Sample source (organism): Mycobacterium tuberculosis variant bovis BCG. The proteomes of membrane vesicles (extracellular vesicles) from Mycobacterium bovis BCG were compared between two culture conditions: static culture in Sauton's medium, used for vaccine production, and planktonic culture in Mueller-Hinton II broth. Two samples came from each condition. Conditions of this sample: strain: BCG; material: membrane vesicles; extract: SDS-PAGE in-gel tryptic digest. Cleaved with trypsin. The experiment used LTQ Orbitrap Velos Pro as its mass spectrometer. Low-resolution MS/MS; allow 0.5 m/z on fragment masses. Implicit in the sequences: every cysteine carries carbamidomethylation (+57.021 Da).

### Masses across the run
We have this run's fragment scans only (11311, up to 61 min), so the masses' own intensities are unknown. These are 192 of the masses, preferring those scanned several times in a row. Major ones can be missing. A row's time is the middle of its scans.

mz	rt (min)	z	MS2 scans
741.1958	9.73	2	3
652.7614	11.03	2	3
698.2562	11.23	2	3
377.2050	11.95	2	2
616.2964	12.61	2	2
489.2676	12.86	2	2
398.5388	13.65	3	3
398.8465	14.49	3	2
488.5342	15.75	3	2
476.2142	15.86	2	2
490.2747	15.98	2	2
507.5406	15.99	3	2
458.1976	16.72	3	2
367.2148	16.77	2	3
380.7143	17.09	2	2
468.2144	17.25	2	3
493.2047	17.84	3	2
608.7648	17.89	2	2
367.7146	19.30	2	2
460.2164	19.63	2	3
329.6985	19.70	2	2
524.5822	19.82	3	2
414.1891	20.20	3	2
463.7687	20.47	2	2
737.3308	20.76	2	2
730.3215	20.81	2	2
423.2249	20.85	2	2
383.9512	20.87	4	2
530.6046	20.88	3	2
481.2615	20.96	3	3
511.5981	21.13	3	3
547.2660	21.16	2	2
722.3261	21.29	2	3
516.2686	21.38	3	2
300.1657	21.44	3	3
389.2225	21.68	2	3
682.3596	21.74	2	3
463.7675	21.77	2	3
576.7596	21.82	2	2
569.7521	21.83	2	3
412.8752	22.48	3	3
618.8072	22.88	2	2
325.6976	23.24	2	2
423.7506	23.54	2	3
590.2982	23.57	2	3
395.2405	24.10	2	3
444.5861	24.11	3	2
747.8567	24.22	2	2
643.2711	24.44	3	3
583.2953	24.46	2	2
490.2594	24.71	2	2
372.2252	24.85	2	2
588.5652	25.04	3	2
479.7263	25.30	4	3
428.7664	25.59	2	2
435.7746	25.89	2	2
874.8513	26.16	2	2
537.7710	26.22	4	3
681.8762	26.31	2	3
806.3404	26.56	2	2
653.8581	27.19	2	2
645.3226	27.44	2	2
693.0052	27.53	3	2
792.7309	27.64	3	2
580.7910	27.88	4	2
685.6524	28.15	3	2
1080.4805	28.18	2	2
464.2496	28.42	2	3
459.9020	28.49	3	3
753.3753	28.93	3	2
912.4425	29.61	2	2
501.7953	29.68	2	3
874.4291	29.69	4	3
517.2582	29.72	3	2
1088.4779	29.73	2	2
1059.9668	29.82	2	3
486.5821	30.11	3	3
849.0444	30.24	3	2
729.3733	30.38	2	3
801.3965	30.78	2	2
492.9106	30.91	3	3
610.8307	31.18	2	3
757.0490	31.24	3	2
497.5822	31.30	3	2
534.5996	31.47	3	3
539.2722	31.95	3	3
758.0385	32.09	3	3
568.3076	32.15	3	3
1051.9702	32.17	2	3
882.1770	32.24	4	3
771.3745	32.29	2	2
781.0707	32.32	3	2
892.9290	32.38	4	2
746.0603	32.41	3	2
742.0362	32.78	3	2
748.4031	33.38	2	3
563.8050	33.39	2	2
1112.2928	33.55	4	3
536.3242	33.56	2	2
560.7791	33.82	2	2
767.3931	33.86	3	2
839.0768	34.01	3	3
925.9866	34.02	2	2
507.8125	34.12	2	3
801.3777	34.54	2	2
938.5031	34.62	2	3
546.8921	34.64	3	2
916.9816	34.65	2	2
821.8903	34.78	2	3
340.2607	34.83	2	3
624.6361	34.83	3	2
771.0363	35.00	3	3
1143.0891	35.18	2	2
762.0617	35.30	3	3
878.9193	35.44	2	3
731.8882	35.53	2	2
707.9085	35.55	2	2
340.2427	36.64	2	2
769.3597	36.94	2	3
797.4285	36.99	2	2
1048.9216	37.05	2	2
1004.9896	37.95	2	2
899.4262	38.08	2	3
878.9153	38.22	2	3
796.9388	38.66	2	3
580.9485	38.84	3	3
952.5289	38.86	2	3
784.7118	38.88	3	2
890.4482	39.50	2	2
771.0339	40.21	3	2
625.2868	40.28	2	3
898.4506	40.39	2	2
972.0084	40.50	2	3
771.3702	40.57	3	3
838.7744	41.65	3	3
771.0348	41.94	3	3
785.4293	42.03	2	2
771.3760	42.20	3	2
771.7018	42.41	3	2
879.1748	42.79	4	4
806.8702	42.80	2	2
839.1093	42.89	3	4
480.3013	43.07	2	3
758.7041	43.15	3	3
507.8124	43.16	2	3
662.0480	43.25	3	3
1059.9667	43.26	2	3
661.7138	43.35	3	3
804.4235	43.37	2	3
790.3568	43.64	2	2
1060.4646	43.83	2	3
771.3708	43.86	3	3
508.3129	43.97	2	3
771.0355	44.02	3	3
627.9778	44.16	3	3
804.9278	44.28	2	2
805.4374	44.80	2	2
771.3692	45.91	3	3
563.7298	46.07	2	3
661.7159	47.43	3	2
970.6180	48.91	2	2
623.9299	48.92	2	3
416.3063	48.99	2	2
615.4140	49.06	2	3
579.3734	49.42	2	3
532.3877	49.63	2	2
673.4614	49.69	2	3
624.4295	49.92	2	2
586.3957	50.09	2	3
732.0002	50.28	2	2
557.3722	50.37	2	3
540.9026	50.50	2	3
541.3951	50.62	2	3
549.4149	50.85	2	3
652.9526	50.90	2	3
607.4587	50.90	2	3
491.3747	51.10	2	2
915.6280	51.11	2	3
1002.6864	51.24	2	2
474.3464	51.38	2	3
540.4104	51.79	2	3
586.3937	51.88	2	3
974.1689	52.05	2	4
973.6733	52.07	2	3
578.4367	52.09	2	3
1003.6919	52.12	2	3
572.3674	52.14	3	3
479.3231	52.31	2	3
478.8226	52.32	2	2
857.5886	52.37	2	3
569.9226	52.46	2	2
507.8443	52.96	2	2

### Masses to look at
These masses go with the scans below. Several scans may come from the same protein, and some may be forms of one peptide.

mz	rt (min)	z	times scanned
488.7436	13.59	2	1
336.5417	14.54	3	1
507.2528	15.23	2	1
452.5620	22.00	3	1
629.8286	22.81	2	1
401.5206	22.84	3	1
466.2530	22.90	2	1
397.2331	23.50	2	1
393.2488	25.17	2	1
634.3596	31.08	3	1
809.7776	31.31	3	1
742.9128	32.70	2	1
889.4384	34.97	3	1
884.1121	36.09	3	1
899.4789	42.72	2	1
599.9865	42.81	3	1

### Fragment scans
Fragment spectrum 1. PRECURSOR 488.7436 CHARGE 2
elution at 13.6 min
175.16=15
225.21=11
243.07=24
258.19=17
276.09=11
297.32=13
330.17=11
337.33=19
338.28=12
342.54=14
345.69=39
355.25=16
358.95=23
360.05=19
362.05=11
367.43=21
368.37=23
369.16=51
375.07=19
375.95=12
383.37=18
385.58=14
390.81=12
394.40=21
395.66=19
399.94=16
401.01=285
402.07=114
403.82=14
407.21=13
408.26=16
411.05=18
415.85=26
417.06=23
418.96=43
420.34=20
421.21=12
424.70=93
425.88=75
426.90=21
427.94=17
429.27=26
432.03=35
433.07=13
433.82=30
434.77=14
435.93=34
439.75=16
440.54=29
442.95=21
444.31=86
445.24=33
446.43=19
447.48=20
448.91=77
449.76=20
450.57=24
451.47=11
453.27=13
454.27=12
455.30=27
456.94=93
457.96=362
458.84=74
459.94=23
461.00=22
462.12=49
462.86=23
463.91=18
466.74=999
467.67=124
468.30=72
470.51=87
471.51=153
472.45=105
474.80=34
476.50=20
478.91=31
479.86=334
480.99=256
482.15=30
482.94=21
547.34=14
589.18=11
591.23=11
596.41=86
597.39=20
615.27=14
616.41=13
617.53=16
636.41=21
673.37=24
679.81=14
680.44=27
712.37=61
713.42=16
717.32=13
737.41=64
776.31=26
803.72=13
Interpreted peaks: none made
Top candidate: no confident match

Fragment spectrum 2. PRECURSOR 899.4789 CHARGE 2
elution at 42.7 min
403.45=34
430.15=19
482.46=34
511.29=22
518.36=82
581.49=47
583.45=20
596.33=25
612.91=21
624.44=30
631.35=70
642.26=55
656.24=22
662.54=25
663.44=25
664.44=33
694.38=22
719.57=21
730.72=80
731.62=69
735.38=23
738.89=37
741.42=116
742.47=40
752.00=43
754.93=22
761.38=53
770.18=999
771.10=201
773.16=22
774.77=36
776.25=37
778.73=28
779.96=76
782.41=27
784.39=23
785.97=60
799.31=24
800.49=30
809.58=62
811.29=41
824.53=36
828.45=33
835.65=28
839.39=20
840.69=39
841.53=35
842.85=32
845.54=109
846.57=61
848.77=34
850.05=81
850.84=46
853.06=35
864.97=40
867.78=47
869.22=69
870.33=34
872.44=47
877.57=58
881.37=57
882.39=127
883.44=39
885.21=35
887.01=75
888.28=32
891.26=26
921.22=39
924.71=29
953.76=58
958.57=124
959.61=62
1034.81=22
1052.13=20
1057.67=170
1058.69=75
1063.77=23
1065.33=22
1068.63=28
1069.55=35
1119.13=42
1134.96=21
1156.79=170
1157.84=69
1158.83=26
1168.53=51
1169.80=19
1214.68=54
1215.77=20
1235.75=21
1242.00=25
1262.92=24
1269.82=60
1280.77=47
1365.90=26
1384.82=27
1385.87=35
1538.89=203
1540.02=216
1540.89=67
Interpreted peaks:
mz,ion
403.45,y3
518.36,y4
631.35,y5
845.54,y7
958.57,y8
1057.67,y9
1156.79,y10
1269.82,y11
1384.82,y12
1538.89,y14
770.18,y14^2
850.05,y15^2
741.42,b7
1068.63,b10
1280.77,b12
828.45,y7-NH3
511.29,b5-H2O
624.44,b6-H2O
742.47,b7 iso1
846.57,y7 iso1
959.61,y8 iso1
1058.69,y9 iso1
1157.84,y10 iso1
1540.02,y14 iso1
Top candidate: VCPGDIVVLDVLDLDR
Confidence: 99%
Protein: Putative membrane-anchored protein (DSJ38_07235, A0A045IUC9)

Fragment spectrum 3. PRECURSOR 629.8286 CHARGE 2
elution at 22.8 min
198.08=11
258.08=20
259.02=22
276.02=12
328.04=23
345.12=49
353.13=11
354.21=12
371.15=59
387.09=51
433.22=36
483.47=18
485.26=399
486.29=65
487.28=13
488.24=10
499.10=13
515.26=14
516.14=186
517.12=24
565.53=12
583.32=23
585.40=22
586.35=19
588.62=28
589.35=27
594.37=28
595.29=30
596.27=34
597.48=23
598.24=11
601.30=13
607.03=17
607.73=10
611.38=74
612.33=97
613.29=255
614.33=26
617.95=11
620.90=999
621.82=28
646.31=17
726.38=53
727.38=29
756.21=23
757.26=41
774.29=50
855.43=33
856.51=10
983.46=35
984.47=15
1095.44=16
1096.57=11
Interpreted peaks:
mz,ion
485.26,y4
613.29,y5
726.38,y6
855.43,y7
983.46,y8
774.29,b6
371.15,y3-NH3
595.29,y5-H2O
596.27,y5-NH3
258.08,b2-H2O
259.02,b2-NH3
387.09,b3-NH3
516.14,b4-NH3
756.21,b6-H2O
757.26,b6-NH3
620.90,precursor-H2O^2
486.29,y4 iso1
517.12,b4-NH3 iso1
614.33,y5 iso1
727.38,y6 iso1
856.51,y7 iso1
984.47,y8 iso1
Top candidate: QM[+15.9949]QELQPQIK
Confidence: 99%
Protein: Membrane protein insertase YidC (yidC, P9WIT5)

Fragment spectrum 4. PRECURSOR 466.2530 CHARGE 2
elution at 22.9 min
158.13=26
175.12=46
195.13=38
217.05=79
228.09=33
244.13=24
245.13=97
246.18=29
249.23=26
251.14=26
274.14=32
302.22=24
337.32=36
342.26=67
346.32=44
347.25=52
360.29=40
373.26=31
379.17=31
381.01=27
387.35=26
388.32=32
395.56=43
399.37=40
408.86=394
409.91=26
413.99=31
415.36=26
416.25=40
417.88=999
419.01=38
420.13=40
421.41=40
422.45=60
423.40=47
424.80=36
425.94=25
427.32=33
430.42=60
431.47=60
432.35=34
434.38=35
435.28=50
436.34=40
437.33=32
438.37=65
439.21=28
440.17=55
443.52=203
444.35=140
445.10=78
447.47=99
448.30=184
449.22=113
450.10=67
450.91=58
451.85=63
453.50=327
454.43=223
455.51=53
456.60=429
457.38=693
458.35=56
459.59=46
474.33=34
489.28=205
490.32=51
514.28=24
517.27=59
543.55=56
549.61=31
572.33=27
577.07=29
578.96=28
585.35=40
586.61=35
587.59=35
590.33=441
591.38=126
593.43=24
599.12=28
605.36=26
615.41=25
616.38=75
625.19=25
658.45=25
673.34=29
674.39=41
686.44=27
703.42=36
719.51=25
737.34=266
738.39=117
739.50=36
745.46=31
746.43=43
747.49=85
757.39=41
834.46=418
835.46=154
Interpreted peaks:
mz,ion
175.12,y1
246.18,y2
347.25,y3
489.28,y5
245.13,y5^2
590.33,y6
737.34,y7
834.46,y8
417.88,y8^2
195.13,b2
342.26,b3
514.28,b5
585.35,b6
686.44,b7
757.39,b8
158.13,y1-NH3
572.33,y6-H2O
408.86,y8-H2O^2
457.38,precursor-H2O^2
490.32,y5 iso1
591.38,y6 iso1
738.39,y7 iso1
835.46,y8 iso1
Top candidate: PPFTAATAR
Confidence: 99%
Protein: Protein translocase subunit SecD (secD, P9WGP1)

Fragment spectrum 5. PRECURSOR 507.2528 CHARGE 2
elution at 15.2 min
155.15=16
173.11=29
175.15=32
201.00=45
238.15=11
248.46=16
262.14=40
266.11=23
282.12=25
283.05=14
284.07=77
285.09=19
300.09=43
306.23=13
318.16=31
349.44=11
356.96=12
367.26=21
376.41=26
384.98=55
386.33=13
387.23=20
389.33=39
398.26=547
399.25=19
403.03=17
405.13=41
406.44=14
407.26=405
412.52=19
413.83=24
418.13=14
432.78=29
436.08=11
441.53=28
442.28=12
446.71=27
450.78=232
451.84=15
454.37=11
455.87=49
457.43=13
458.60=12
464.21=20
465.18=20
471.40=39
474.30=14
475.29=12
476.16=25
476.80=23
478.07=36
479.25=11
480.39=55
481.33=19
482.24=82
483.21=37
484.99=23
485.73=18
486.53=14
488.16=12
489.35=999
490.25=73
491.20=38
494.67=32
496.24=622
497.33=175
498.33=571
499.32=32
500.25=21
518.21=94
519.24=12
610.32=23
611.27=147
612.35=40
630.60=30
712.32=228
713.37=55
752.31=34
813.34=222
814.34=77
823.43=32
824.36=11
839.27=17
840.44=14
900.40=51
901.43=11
Interpreted peaks:
mz,ion
175.15,y1
262.14,y2
496.24,y4
611.27,y5
712.32,y6
813.34,y7
407.26,y7^2
900.40,y8
450.78,y8^2
518.21,b5
752.31,b7
398.26,y7-H2O^2
284.07,b3-H2O
173.11,a2
498.33,precursor-H2O^2
497.33,y4 iso1
519.24,b5 iso1
612.35,y5 iso1
713.37,y6 iso1
814.34,y7 iso1
901.43,y8 iso1
Top candidate: LSTTDPHSR
Confidence: 99%
Protein: Lipoprotein LpqB (lpqB, P9WK37)

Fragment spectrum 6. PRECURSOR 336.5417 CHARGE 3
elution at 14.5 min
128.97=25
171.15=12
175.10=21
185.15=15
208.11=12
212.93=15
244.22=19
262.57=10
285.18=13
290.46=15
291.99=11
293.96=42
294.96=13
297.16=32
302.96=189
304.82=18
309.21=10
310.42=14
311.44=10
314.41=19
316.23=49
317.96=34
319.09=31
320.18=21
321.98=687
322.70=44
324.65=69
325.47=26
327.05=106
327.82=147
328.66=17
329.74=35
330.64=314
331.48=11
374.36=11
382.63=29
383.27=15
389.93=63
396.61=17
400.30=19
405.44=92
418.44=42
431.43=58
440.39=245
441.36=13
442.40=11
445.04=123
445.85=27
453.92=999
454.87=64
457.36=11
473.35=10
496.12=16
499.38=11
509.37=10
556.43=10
Interpreted peaks:
mz,ion
405.44,y7^2
453.92,y8^2
302.96,y8^3
431.43,b8^2
327.05,y6^2 or a3
330.64,precursor-H2O^3
Top candidate: TPRPGVRPK
Confidence: 99%
Protein: Membrane protein insertase YidC (yidC, P9WIT5)

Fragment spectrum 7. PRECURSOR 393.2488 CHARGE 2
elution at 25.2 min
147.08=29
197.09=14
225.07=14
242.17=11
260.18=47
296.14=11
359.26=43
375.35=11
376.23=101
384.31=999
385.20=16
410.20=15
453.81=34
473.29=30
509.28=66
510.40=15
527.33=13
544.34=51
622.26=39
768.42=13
Interpreted peaks:
mz,ion
147.08,y1
260.18,y2
359.26,y3
473.29,y4
544.34,y5
225.07,b2-NH3
296.14,b3-NH3
410.20,b4-NH3
509.28,b5-NH3
622.26,b6-NH3
384.31,precursor-H2O^2
510.40,b5-NH3 iso1
Top candidate: QLANVLK
Confidence: 99%
Protein: Protein translocase subunit SecD (secD, P9WGP1)

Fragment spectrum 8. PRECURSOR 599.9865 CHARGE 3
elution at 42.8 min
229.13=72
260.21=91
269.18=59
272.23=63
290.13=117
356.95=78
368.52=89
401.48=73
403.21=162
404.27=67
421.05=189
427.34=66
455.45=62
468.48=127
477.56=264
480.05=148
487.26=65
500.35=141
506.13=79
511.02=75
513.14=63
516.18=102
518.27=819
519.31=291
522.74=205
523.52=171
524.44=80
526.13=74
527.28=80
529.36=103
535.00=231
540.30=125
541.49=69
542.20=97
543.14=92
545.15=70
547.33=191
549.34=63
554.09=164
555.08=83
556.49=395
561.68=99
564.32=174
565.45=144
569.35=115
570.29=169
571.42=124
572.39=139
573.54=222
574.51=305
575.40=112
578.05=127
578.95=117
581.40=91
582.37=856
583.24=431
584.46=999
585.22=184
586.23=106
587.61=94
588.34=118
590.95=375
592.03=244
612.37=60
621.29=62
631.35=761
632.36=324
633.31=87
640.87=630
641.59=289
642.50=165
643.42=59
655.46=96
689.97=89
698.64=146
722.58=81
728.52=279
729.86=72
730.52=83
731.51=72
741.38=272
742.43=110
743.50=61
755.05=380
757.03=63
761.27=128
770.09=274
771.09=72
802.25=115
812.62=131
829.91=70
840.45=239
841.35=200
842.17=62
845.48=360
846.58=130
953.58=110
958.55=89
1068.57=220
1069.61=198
Same neutral mass as scan 2, in a different charge state and at about the same time. The peaks in common include scan 2's b7, b10, y3, y4, y5, y7, y8 and y14^2.
Interpreted peaks:
mz,ion
290.13,y2
403.21,y3
518.27,y4
631.35,y5
730.52,y6
845.48,y7
958.55,y8
480.05,y8^2
770.09,y14^2
260.21,b2
741.38,b7
840.45,b8
953.58,b9
477.56,b9^2
1068.57,b10
535.00,b10^2
584.46,b11^2
640.87,b12^2
698.64,b13^2
755.05,b14^2
812.62,b15^2
272.23,y2-H2O
529.36,y9^2 or b5
519.31,y4 iso1
632.36,y5 iso1
742.43,b7 iso1
846.58,y7 iso1
Top candidate: VCPGDIVVLDVLDLDR
Confidence: 99%
Protein: Putative membrane-anchored protein (DSJ38_07235, A0A045IUC9)

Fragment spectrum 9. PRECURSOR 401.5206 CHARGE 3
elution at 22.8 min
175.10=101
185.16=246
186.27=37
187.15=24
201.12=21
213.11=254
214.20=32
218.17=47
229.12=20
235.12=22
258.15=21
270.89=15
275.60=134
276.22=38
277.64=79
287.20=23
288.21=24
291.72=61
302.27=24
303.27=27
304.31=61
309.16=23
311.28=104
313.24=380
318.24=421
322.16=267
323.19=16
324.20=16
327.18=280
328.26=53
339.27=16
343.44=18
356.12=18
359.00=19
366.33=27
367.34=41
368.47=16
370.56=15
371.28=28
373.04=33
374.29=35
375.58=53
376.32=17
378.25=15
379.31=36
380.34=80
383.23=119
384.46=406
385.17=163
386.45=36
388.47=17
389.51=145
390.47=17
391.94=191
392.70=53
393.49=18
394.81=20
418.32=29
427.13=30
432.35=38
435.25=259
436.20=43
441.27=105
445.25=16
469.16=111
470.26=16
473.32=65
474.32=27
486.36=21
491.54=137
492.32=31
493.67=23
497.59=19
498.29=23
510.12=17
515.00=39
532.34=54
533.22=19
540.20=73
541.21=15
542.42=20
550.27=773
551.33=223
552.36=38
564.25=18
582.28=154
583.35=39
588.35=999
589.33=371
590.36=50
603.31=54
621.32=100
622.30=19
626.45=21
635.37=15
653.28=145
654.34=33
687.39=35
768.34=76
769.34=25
Interpreted peaks:
mz,ion
175.10,y1
322.16,y2
435.25,y3
550.27,y4
275.60,y4^2
621.32,y5
311.28,y5^2
469.16,b4
582.28,b5
653.28,b6
327.18,b6^2
768.34,b7
384.46,b7^2
441.27,b8^2
318.24,b6-H2O^2
436.20,y3 iso1
470.26,b4 iso1
583.35,b5 iso1
622.30,y5 iso1
654.34,b6 iso1
769.34,b7 iso1
Top candidate: TDHDIADLM[+15.9949]R
Confidence: 99%
Protein: Putative membrane-anchored protein (DSJ38_07235, A0A045IUC9)

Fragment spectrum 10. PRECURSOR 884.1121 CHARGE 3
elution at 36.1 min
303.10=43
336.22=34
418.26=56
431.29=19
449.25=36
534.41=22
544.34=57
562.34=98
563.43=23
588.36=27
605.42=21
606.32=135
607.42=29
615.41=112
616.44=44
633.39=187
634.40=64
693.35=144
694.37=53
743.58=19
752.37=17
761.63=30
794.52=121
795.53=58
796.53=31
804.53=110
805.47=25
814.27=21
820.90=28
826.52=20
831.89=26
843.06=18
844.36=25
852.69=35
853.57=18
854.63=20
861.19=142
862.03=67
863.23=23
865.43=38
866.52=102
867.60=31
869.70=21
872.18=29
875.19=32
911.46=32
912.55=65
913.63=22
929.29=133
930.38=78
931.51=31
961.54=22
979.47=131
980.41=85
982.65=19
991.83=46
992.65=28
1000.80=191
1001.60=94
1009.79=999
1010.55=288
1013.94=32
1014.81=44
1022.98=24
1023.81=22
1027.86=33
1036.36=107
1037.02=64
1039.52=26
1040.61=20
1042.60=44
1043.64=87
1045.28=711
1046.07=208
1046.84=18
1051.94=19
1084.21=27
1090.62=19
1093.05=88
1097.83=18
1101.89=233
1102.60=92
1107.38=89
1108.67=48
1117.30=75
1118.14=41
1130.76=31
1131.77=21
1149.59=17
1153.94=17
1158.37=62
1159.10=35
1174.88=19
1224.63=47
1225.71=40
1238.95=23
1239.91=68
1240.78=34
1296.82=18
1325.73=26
Interpreted peaks:
mz,ion
418.26,y3
606.32,y5
693.35,y6
794.52,y7
865.43,y8
979.47,y9
1107.38,y10
804.53,y15^2
861.19,y16^2
1009.79,y19^2
1045.28,y20^2
1101.89,y21^2
336.22,b3
449.25,b4
562.34,b5
633.39,b6
1043.64,b10
1130.76,b11
929.29,b18^2
544.34,b5-H2O
615.41,b6-H2O
912.55,b9-H2O
1102.60,a11
563.43,b5 iso1
607.42,y5 iso1
616.44,b6-H2O iso1
634.40,b6 iso1
694.37,y6 iso1
795.53,y7 iso1
913.63,b9-H2O iso1
980.41,y9 iso1
1131.77,b11 iso1
Top candidate: TAYLLAPSIISGDQIQNATSGMDQR
Confidence: 99%
Protein: Protein translocase subunit SecD (secD, P9WGP1)

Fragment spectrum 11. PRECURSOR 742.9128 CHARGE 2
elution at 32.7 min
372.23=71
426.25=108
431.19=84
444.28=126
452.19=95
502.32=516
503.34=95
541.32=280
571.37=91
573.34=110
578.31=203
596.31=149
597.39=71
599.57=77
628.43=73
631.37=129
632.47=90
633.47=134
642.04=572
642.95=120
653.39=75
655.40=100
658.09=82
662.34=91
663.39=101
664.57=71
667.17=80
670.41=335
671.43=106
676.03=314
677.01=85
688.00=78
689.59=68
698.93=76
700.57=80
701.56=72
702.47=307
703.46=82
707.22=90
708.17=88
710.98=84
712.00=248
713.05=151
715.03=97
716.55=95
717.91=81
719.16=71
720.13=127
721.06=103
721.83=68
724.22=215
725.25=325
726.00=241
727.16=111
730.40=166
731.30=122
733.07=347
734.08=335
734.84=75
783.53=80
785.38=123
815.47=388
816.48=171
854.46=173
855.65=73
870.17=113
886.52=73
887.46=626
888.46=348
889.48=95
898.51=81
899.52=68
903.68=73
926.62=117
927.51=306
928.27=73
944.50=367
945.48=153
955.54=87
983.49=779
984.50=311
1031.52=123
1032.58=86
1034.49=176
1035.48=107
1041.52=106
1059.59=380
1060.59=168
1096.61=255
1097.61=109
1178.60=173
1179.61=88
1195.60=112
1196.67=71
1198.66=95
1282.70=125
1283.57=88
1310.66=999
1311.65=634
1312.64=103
Interpreted peaks:
mz,ion
502.32,y4
631.37,y5
702.47,y6
815.47,y7
944.50,y8
1059.59,y9
658.09,y11^2
426.25,b4
541.32,b5
670.41,b6
783.53,b7
854.46,b8
983.49,b9
1096.61,b10
1195.60,b11
1310.66,b12
372.23,y3-NH3
1041.52,y9-H2O
653.39,b6-NH3
955.54,a9
503.34,y4 iso1
671.43,b6 iso1
703.46,y6 iso1
816.48,y7 iso1
855.65,b8 iso1
945.48,y8 iso1
984.50,b9 iso1
1060.59,y9 iso1
1097.61,b10 iso1
1196.67,b11 iso1
1311.65,b12 iso1
Top candidate: GIVRDELAEIVDR
Confidence: 99%
Protein: DNA gyrase subunit A (gyrA, P9WG47)

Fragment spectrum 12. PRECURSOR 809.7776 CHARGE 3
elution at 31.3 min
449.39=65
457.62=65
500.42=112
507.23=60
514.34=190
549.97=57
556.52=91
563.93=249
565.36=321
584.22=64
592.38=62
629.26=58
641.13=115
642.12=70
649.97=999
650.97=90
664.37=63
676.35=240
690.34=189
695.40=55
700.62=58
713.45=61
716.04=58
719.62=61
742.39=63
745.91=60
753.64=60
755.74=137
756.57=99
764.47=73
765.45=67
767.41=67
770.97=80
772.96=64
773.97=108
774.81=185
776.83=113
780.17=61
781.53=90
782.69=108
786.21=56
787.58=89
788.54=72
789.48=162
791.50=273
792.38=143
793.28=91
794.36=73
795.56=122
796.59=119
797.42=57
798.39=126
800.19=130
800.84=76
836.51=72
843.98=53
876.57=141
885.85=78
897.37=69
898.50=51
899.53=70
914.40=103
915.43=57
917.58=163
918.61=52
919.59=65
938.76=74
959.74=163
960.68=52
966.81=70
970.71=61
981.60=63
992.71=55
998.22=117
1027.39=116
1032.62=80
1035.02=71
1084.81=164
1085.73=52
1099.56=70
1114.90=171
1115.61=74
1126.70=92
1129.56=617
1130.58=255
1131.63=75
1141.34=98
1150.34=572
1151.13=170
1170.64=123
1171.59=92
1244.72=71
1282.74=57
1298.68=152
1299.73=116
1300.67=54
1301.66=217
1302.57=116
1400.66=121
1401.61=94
Interpreted peaks:
mz,ion
676.35,y6
789.48,y7
917.58,y8
1032.62,y9
1129.56,y10
565.36,y10^2
1244.72,y11
1301.66,y12
1400.66,y13
1114.90,y20^2
1150.34,y21^2
914.40,b8
514.34,b9^2
1126.70,b10
563.93,b10^2
592.38,b11^2
1298.68,b12
649.97,b12^2
876.57,b16^2
1035.02,b19^2
1084.81,b20^2
899.53,y8-H2O
1141.34,b21^2 or y21-H2O^2
915.43,b8 iso1
918.61,y8 iso1
1130.58,y10 iso1
1299.73,b12 iso1
1302.57,y12 iso1
1401.61,y13 iso1
Top candidate: KAGYRPQLIVGDPDQISTEVLK
Confidence: 99%
Protein: Putative membrane-anchored protein (DSJ38_07235, A0A045IUC9)

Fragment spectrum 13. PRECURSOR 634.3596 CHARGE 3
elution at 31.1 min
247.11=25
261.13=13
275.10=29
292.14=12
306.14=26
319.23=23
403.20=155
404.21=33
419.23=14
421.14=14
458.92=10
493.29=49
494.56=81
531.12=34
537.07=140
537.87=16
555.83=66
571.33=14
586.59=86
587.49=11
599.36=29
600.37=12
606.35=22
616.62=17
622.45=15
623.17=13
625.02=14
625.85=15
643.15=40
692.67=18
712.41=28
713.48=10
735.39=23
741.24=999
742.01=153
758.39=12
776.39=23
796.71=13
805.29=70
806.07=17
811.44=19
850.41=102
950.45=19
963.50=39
Interpreted peaks:
mz,ion
586.59,y12^2
643.15,y13^2
741.24,y15^2
494.56,y15^3
805.29,y16^2
493.29,b9^2
275.10,b2-H2O
403.20,b3-H2O
599.36,b5-H2O
712.41,b6-H2O
537.07,y11^2 or y16^3
600.37,b5-H2O iso1
713.48,b6-H2O iso1
Top candidate: EYQPVLVGVGTGADVLRK
Confidence: 90%
Protein: Putative membrane-anchored protein (DSJ38_07235, A0A045IUC9)

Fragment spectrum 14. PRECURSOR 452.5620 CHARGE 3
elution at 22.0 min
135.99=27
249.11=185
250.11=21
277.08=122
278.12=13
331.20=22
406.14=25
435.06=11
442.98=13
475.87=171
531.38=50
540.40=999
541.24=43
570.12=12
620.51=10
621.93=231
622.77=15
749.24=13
Interpreted peaks:
mz,ion
331.20,y2
475.87,y9^2
540.40,y10^2
621.93,y11^2
277.08,b2
406.14,b3
531.38,y10-H2O^2
249.11,a2
135.99,immonium Y
Top candidate: LYEGGVYAGDRR
Confidence: 90%
Protein: Putative membrane-anchored protein (DSJ38_07235, A0A045IUC9)

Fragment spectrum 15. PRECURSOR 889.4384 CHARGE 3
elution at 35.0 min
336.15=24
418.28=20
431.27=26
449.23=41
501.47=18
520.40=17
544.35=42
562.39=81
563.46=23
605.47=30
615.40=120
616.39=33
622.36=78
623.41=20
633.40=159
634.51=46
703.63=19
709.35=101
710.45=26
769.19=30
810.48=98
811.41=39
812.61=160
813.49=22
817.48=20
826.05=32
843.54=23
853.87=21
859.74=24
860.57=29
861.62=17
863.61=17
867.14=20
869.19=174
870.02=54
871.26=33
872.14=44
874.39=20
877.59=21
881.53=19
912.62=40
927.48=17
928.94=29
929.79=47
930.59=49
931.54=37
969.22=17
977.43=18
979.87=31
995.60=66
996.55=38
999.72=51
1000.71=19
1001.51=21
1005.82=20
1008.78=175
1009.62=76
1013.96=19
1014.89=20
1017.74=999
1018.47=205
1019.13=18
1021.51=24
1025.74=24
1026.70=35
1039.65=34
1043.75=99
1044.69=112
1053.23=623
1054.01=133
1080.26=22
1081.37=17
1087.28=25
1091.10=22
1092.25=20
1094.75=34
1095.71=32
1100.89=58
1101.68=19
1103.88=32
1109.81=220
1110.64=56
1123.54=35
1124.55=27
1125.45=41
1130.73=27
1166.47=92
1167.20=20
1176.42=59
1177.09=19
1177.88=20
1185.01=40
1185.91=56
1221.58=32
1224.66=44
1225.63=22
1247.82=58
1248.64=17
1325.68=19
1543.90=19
Relative to scan 10, the neutral mass is about 15.98 Da heavier. Recurring here: scan 10's b3, b4, b5, b6, b10, b11 and y3. Shifted by that mass: scan 10's y5 to 622.36, y6 to 709.35, y7 to 810.48, y9 to 995.60, y10 to 1123.54.
Interpreted peaks:
mz,ion
418.28,y3
622.36,y5
709.35,y6
810.48,y7
995.60,y9
1123.54,y10
812.61,y15^2
869.19,y16^2
1017.74,y19^2
1053.23,y20^2
1109.81,y21^2
1166.47,y22^2
1247.82,y23^2
336.15,b3
449.23,b4
562.39,b5
633.40,b6
930.59,b9
1043.75,b10
1130.73,b11
1543.90,b15
1008.78,y19-H2O^2
431.27,b4-H2O
544.35,b5-H2O
615.40,b6-H2O
912.62,b9-H2O
1025.74,b10-H2O
563.46,b5 iso1
616.39,b6-H2O iso1
623.41,y5 iso1
634.51,b6 iso1
710.45,y6 iso1
811.41,y7 iso1
931.54,b9 iso1
996.55,y9 iso1
1124.55,y10 iso1
Top candidate: TAYLLAPSIISGDQIQNATSGM[+15.9949]DQR
Confidence: 99%
Protein: Protein translocase subunit SecD (secD, P9WGP1)

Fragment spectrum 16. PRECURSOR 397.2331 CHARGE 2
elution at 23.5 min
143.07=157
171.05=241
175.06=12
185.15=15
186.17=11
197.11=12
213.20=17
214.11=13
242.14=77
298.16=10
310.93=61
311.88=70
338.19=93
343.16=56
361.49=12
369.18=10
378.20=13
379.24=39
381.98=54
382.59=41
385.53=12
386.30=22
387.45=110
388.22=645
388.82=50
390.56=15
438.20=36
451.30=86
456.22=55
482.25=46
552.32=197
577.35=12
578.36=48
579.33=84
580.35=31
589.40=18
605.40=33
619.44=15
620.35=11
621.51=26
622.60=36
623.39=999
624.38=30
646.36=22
Interpreted peaks:
mz,ion
338.19,y2
451.30,y3
552.32,y4
623.39,y5
171.05,b2
242.14,b3
343.16,b4
456.22,b5
605.40,y5-H2O
438.20,b5-H2O
143.07,a2
388.22,precursor-H2O^2
624.38,y5 iso1
Top candidate: AVATLYR
Confidence: 99%
Protein: Putative membrane-anchored protein (DSJ38_07235, A0A045IUC9)

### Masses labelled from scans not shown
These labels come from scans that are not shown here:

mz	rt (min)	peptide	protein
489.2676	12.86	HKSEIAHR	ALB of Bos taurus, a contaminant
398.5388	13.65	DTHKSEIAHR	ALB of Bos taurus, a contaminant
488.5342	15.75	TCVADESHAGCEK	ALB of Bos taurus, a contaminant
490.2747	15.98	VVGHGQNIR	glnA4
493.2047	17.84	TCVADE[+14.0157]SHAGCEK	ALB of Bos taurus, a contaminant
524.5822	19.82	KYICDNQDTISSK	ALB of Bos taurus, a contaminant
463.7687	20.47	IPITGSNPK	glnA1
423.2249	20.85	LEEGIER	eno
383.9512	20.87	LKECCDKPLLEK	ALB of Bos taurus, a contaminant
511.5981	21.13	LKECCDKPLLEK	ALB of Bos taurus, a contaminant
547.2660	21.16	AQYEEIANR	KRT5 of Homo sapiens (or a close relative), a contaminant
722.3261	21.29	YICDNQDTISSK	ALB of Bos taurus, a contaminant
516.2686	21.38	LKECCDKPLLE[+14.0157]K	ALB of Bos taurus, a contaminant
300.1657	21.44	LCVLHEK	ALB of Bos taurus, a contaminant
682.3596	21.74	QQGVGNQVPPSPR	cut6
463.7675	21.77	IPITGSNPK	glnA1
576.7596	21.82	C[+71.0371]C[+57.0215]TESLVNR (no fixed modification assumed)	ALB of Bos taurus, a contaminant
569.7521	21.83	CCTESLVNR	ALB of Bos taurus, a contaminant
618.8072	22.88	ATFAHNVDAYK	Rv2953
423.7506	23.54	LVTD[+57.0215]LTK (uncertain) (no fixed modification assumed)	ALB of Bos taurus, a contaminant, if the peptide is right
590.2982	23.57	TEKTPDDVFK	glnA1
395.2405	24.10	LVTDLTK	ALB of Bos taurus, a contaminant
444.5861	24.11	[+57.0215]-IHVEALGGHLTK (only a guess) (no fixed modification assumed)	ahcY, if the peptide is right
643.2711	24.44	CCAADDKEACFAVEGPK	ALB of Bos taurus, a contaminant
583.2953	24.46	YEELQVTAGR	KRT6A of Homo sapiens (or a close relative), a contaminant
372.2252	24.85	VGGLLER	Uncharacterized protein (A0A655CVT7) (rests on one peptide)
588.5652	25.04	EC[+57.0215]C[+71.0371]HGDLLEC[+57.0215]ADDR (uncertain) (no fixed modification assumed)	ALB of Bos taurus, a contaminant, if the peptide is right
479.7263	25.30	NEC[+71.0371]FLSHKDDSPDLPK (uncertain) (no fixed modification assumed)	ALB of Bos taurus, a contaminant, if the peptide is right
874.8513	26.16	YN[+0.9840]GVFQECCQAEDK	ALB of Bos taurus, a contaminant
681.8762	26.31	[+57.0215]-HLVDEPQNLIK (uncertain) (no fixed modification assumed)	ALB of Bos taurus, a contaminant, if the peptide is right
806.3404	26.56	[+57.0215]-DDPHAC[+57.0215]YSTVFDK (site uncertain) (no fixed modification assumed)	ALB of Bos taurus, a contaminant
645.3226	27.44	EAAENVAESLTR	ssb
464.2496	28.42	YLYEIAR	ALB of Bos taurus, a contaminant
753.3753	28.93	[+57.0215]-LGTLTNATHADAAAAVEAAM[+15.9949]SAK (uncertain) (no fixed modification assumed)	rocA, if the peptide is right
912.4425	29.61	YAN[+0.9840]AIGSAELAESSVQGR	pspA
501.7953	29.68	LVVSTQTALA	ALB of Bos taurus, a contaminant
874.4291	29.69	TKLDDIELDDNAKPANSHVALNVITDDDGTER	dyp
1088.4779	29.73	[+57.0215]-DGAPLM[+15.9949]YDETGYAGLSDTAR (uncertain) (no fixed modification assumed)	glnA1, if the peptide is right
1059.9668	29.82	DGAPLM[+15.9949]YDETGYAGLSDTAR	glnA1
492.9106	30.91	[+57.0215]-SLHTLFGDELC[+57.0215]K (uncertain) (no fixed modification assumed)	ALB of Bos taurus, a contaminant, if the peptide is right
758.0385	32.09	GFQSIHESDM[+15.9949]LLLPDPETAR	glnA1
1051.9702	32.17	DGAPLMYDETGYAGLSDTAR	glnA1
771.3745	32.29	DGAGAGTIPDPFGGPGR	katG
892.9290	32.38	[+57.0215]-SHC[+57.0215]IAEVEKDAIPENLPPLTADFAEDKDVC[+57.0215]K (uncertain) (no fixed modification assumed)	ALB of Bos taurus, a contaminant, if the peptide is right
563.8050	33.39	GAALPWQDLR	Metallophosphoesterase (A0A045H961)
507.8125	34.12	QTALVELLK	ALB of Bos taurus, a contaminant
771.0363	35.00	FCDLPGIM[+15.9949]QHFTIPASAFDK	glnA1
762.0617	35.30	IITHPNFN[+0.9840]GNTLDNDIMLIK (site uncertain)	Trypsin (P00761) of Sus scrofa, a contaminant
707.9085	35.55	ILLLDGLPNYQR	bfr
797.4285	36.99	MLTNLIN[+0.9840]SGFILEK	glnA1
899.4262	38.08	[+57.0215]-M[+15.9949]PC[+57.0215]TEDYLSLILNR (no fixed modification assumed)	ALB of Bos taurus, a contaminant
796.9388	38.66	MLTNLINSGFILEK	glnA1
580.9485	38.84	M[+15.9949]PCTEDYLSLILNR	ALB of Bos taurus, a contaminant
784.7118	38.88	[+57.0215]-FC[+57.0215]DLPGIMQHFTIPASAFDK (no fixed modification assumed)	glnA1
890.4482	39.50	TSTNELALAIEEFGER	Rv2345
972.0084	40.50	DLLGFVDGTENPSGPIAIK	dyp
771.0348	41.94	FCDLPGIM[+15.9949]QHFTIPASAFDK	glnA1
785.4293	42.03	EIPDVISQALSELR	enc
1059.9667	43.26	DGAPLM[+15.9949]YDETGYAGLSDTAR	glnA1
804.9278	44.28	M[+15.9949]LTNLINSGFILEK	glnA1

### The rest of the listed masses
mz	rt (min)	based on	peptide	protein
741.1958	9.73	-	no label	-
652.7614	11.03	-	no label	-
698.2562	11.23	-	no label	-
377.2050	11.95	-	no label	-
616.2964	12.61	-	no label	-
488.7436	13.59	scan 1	no label	-
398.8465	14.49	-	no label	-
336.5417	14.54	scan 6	TPRPGVRPK	yidC
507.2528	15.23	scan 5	LSTTDPHSR	lpqB
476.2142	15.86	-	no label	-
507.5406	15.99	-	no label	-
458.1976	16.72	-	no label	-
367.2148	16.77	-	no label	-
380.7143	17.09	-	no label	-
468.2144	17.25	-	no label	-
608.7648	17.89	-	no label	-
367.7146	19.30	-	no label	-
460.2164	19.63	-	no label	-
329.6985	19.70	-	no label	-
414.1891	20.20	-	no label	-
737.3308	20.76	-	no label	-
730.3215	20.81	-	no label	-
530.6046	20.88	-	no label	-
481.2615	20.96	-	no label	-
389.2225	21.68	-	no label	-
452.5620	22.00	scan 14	LYEGGVYAGDRR	Putative membrane-anchored protein (A0A045IUC9)
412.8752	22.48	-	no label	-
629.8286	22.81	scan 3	QM[+15.9949]QELQPQIK	yidC
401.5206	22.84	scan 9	TDHDIADLM[+15.9949]R	Putative membrane-anchored protein (A0A045IUC9)
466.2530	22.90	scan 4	PPFTAATAR	secD
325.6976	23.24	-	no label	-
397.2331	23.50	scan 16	AVATLYR	Putative membrane-anchored protein (A0A045IUC9)
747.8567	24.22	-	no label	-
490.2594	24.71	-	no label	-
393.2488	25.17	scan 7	QLANVLK	secD
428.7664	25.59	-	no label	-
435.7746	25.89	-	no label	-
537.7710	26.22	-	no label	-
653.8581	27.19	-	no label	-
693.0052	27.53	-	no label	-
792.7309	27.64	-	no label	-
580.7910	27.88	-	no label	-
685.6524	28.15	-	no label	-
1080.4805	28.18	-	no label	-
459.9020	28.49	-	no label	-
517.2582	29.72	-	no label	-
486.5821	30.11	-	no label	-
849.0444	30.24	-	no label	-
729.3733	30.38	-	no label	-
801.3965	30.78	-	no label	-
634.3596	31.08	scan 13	EYQPVLVGVGTGADVLRK	Putative membrane-anchored protein (A0A045IUC9)
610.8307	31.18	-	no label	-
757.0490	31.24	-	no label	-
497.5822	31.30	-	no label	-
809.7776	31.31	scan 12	KAGYRPQLIVGDPDQISTEVLK	Putative membrane-anchored protein (A0A045IUC9)
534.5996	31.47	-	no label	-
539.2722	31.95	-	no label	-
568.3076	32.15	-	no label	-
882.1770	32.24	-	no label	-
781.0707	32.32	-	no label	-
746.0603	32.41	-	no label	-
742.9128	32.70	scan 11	GIVRDELAEIVDR	gyrA
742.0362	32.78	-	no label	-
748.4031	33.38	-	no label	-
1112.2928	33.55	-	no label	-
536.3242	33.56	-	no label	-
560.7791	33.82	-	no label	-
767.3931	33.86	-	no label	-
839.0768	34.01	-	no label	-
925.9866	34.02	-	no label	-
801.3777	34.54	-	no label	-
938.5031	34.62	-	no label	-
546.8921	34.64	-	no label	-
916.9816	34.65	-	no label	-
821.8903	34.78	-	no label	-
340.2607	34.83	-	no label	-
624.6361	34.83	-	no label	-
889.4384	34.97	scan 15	TAYLLAPSIISGDQIQNATSGM[+15.9949]DQR	secD
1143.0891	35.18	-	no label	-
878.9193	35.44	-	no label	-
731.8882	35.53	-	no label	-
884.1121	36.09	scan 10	TAYLLAPSIISGDQIQNATSGMDQR	secD
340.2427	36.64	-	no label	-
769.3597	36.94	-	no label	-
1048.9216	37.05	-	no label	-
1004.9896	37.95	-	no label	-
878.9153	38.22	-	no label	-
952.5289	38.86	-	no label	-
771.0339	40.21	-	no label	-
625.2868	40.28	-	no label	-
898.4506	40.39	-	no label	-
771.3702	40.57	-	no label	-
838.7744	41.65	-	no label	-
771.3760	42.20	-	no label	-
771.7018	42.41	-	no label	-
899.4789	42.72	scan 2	VCPGDIVVLDVLDLDR	Putative membrane-anchored protein (A0A045IUC9)
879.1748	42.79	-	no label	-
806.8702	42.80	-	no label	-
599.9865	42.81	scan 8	VCPGDIVVLDVLDLDR	Putative membrane-anchored protein (A0A045IUC9)
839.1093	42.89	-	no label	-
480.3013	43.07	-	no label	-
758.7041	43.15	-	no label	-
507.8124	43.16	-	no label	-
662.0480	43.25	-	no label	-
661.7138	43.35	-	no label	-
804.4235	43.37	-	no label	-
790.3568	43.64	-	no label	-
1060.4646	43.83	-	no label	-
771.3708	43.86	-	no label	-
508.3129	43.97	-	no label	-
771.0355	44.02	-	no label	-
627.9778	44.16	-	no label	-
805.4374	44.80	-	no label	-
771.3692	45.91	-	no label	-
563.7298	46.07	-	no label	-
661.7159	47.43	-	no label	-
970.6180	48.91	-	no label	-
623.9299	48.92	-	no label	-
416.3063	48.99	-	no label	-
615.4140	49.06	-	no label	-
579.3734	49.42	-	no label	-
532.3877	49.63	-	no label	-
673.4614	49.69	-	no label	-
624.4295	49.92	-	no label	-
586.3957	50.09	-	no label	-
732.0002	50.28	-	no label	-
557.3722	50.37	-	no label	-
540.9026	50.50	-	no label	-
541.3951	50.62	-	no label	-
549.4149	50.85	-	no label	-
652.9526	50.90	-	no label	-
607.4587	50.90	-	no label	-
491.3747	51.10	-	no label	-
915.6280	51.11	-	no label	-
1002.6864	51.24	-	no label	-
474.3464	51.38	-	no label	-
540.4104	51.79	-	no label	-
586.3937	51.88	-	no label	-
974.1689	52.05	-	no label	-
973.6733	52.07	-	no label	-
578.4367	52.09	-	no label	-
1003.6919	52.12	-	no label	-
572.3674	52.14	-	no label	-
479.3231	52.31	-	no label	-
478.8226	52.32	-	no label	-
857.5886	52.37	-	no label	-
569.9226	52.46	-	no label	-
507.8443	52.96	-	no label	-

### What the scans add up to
- Scans 2, 8, 9, 12, 13, 14 and 16: 6 peptides of Putative membrane-anchored protein (DSJ38_07235, A0A045IUC9). These scans cover residues 33-48, 108-119, 127-136, 204-242 and 335-341 of its 393 residues.
- Scans 3 and 6: 2 peptides of Membrane protein insertase YidC (yidC, P9WIT5). These scans cover residues 68-77 and 354-362 of its 366 residues.
- Scans 4, 7, 10 and 15: 3 peptides of Protein translocase subunit SecD (secD, P9WGP1). These scans cover residues 259-283 and 343-358 of its 573 residues.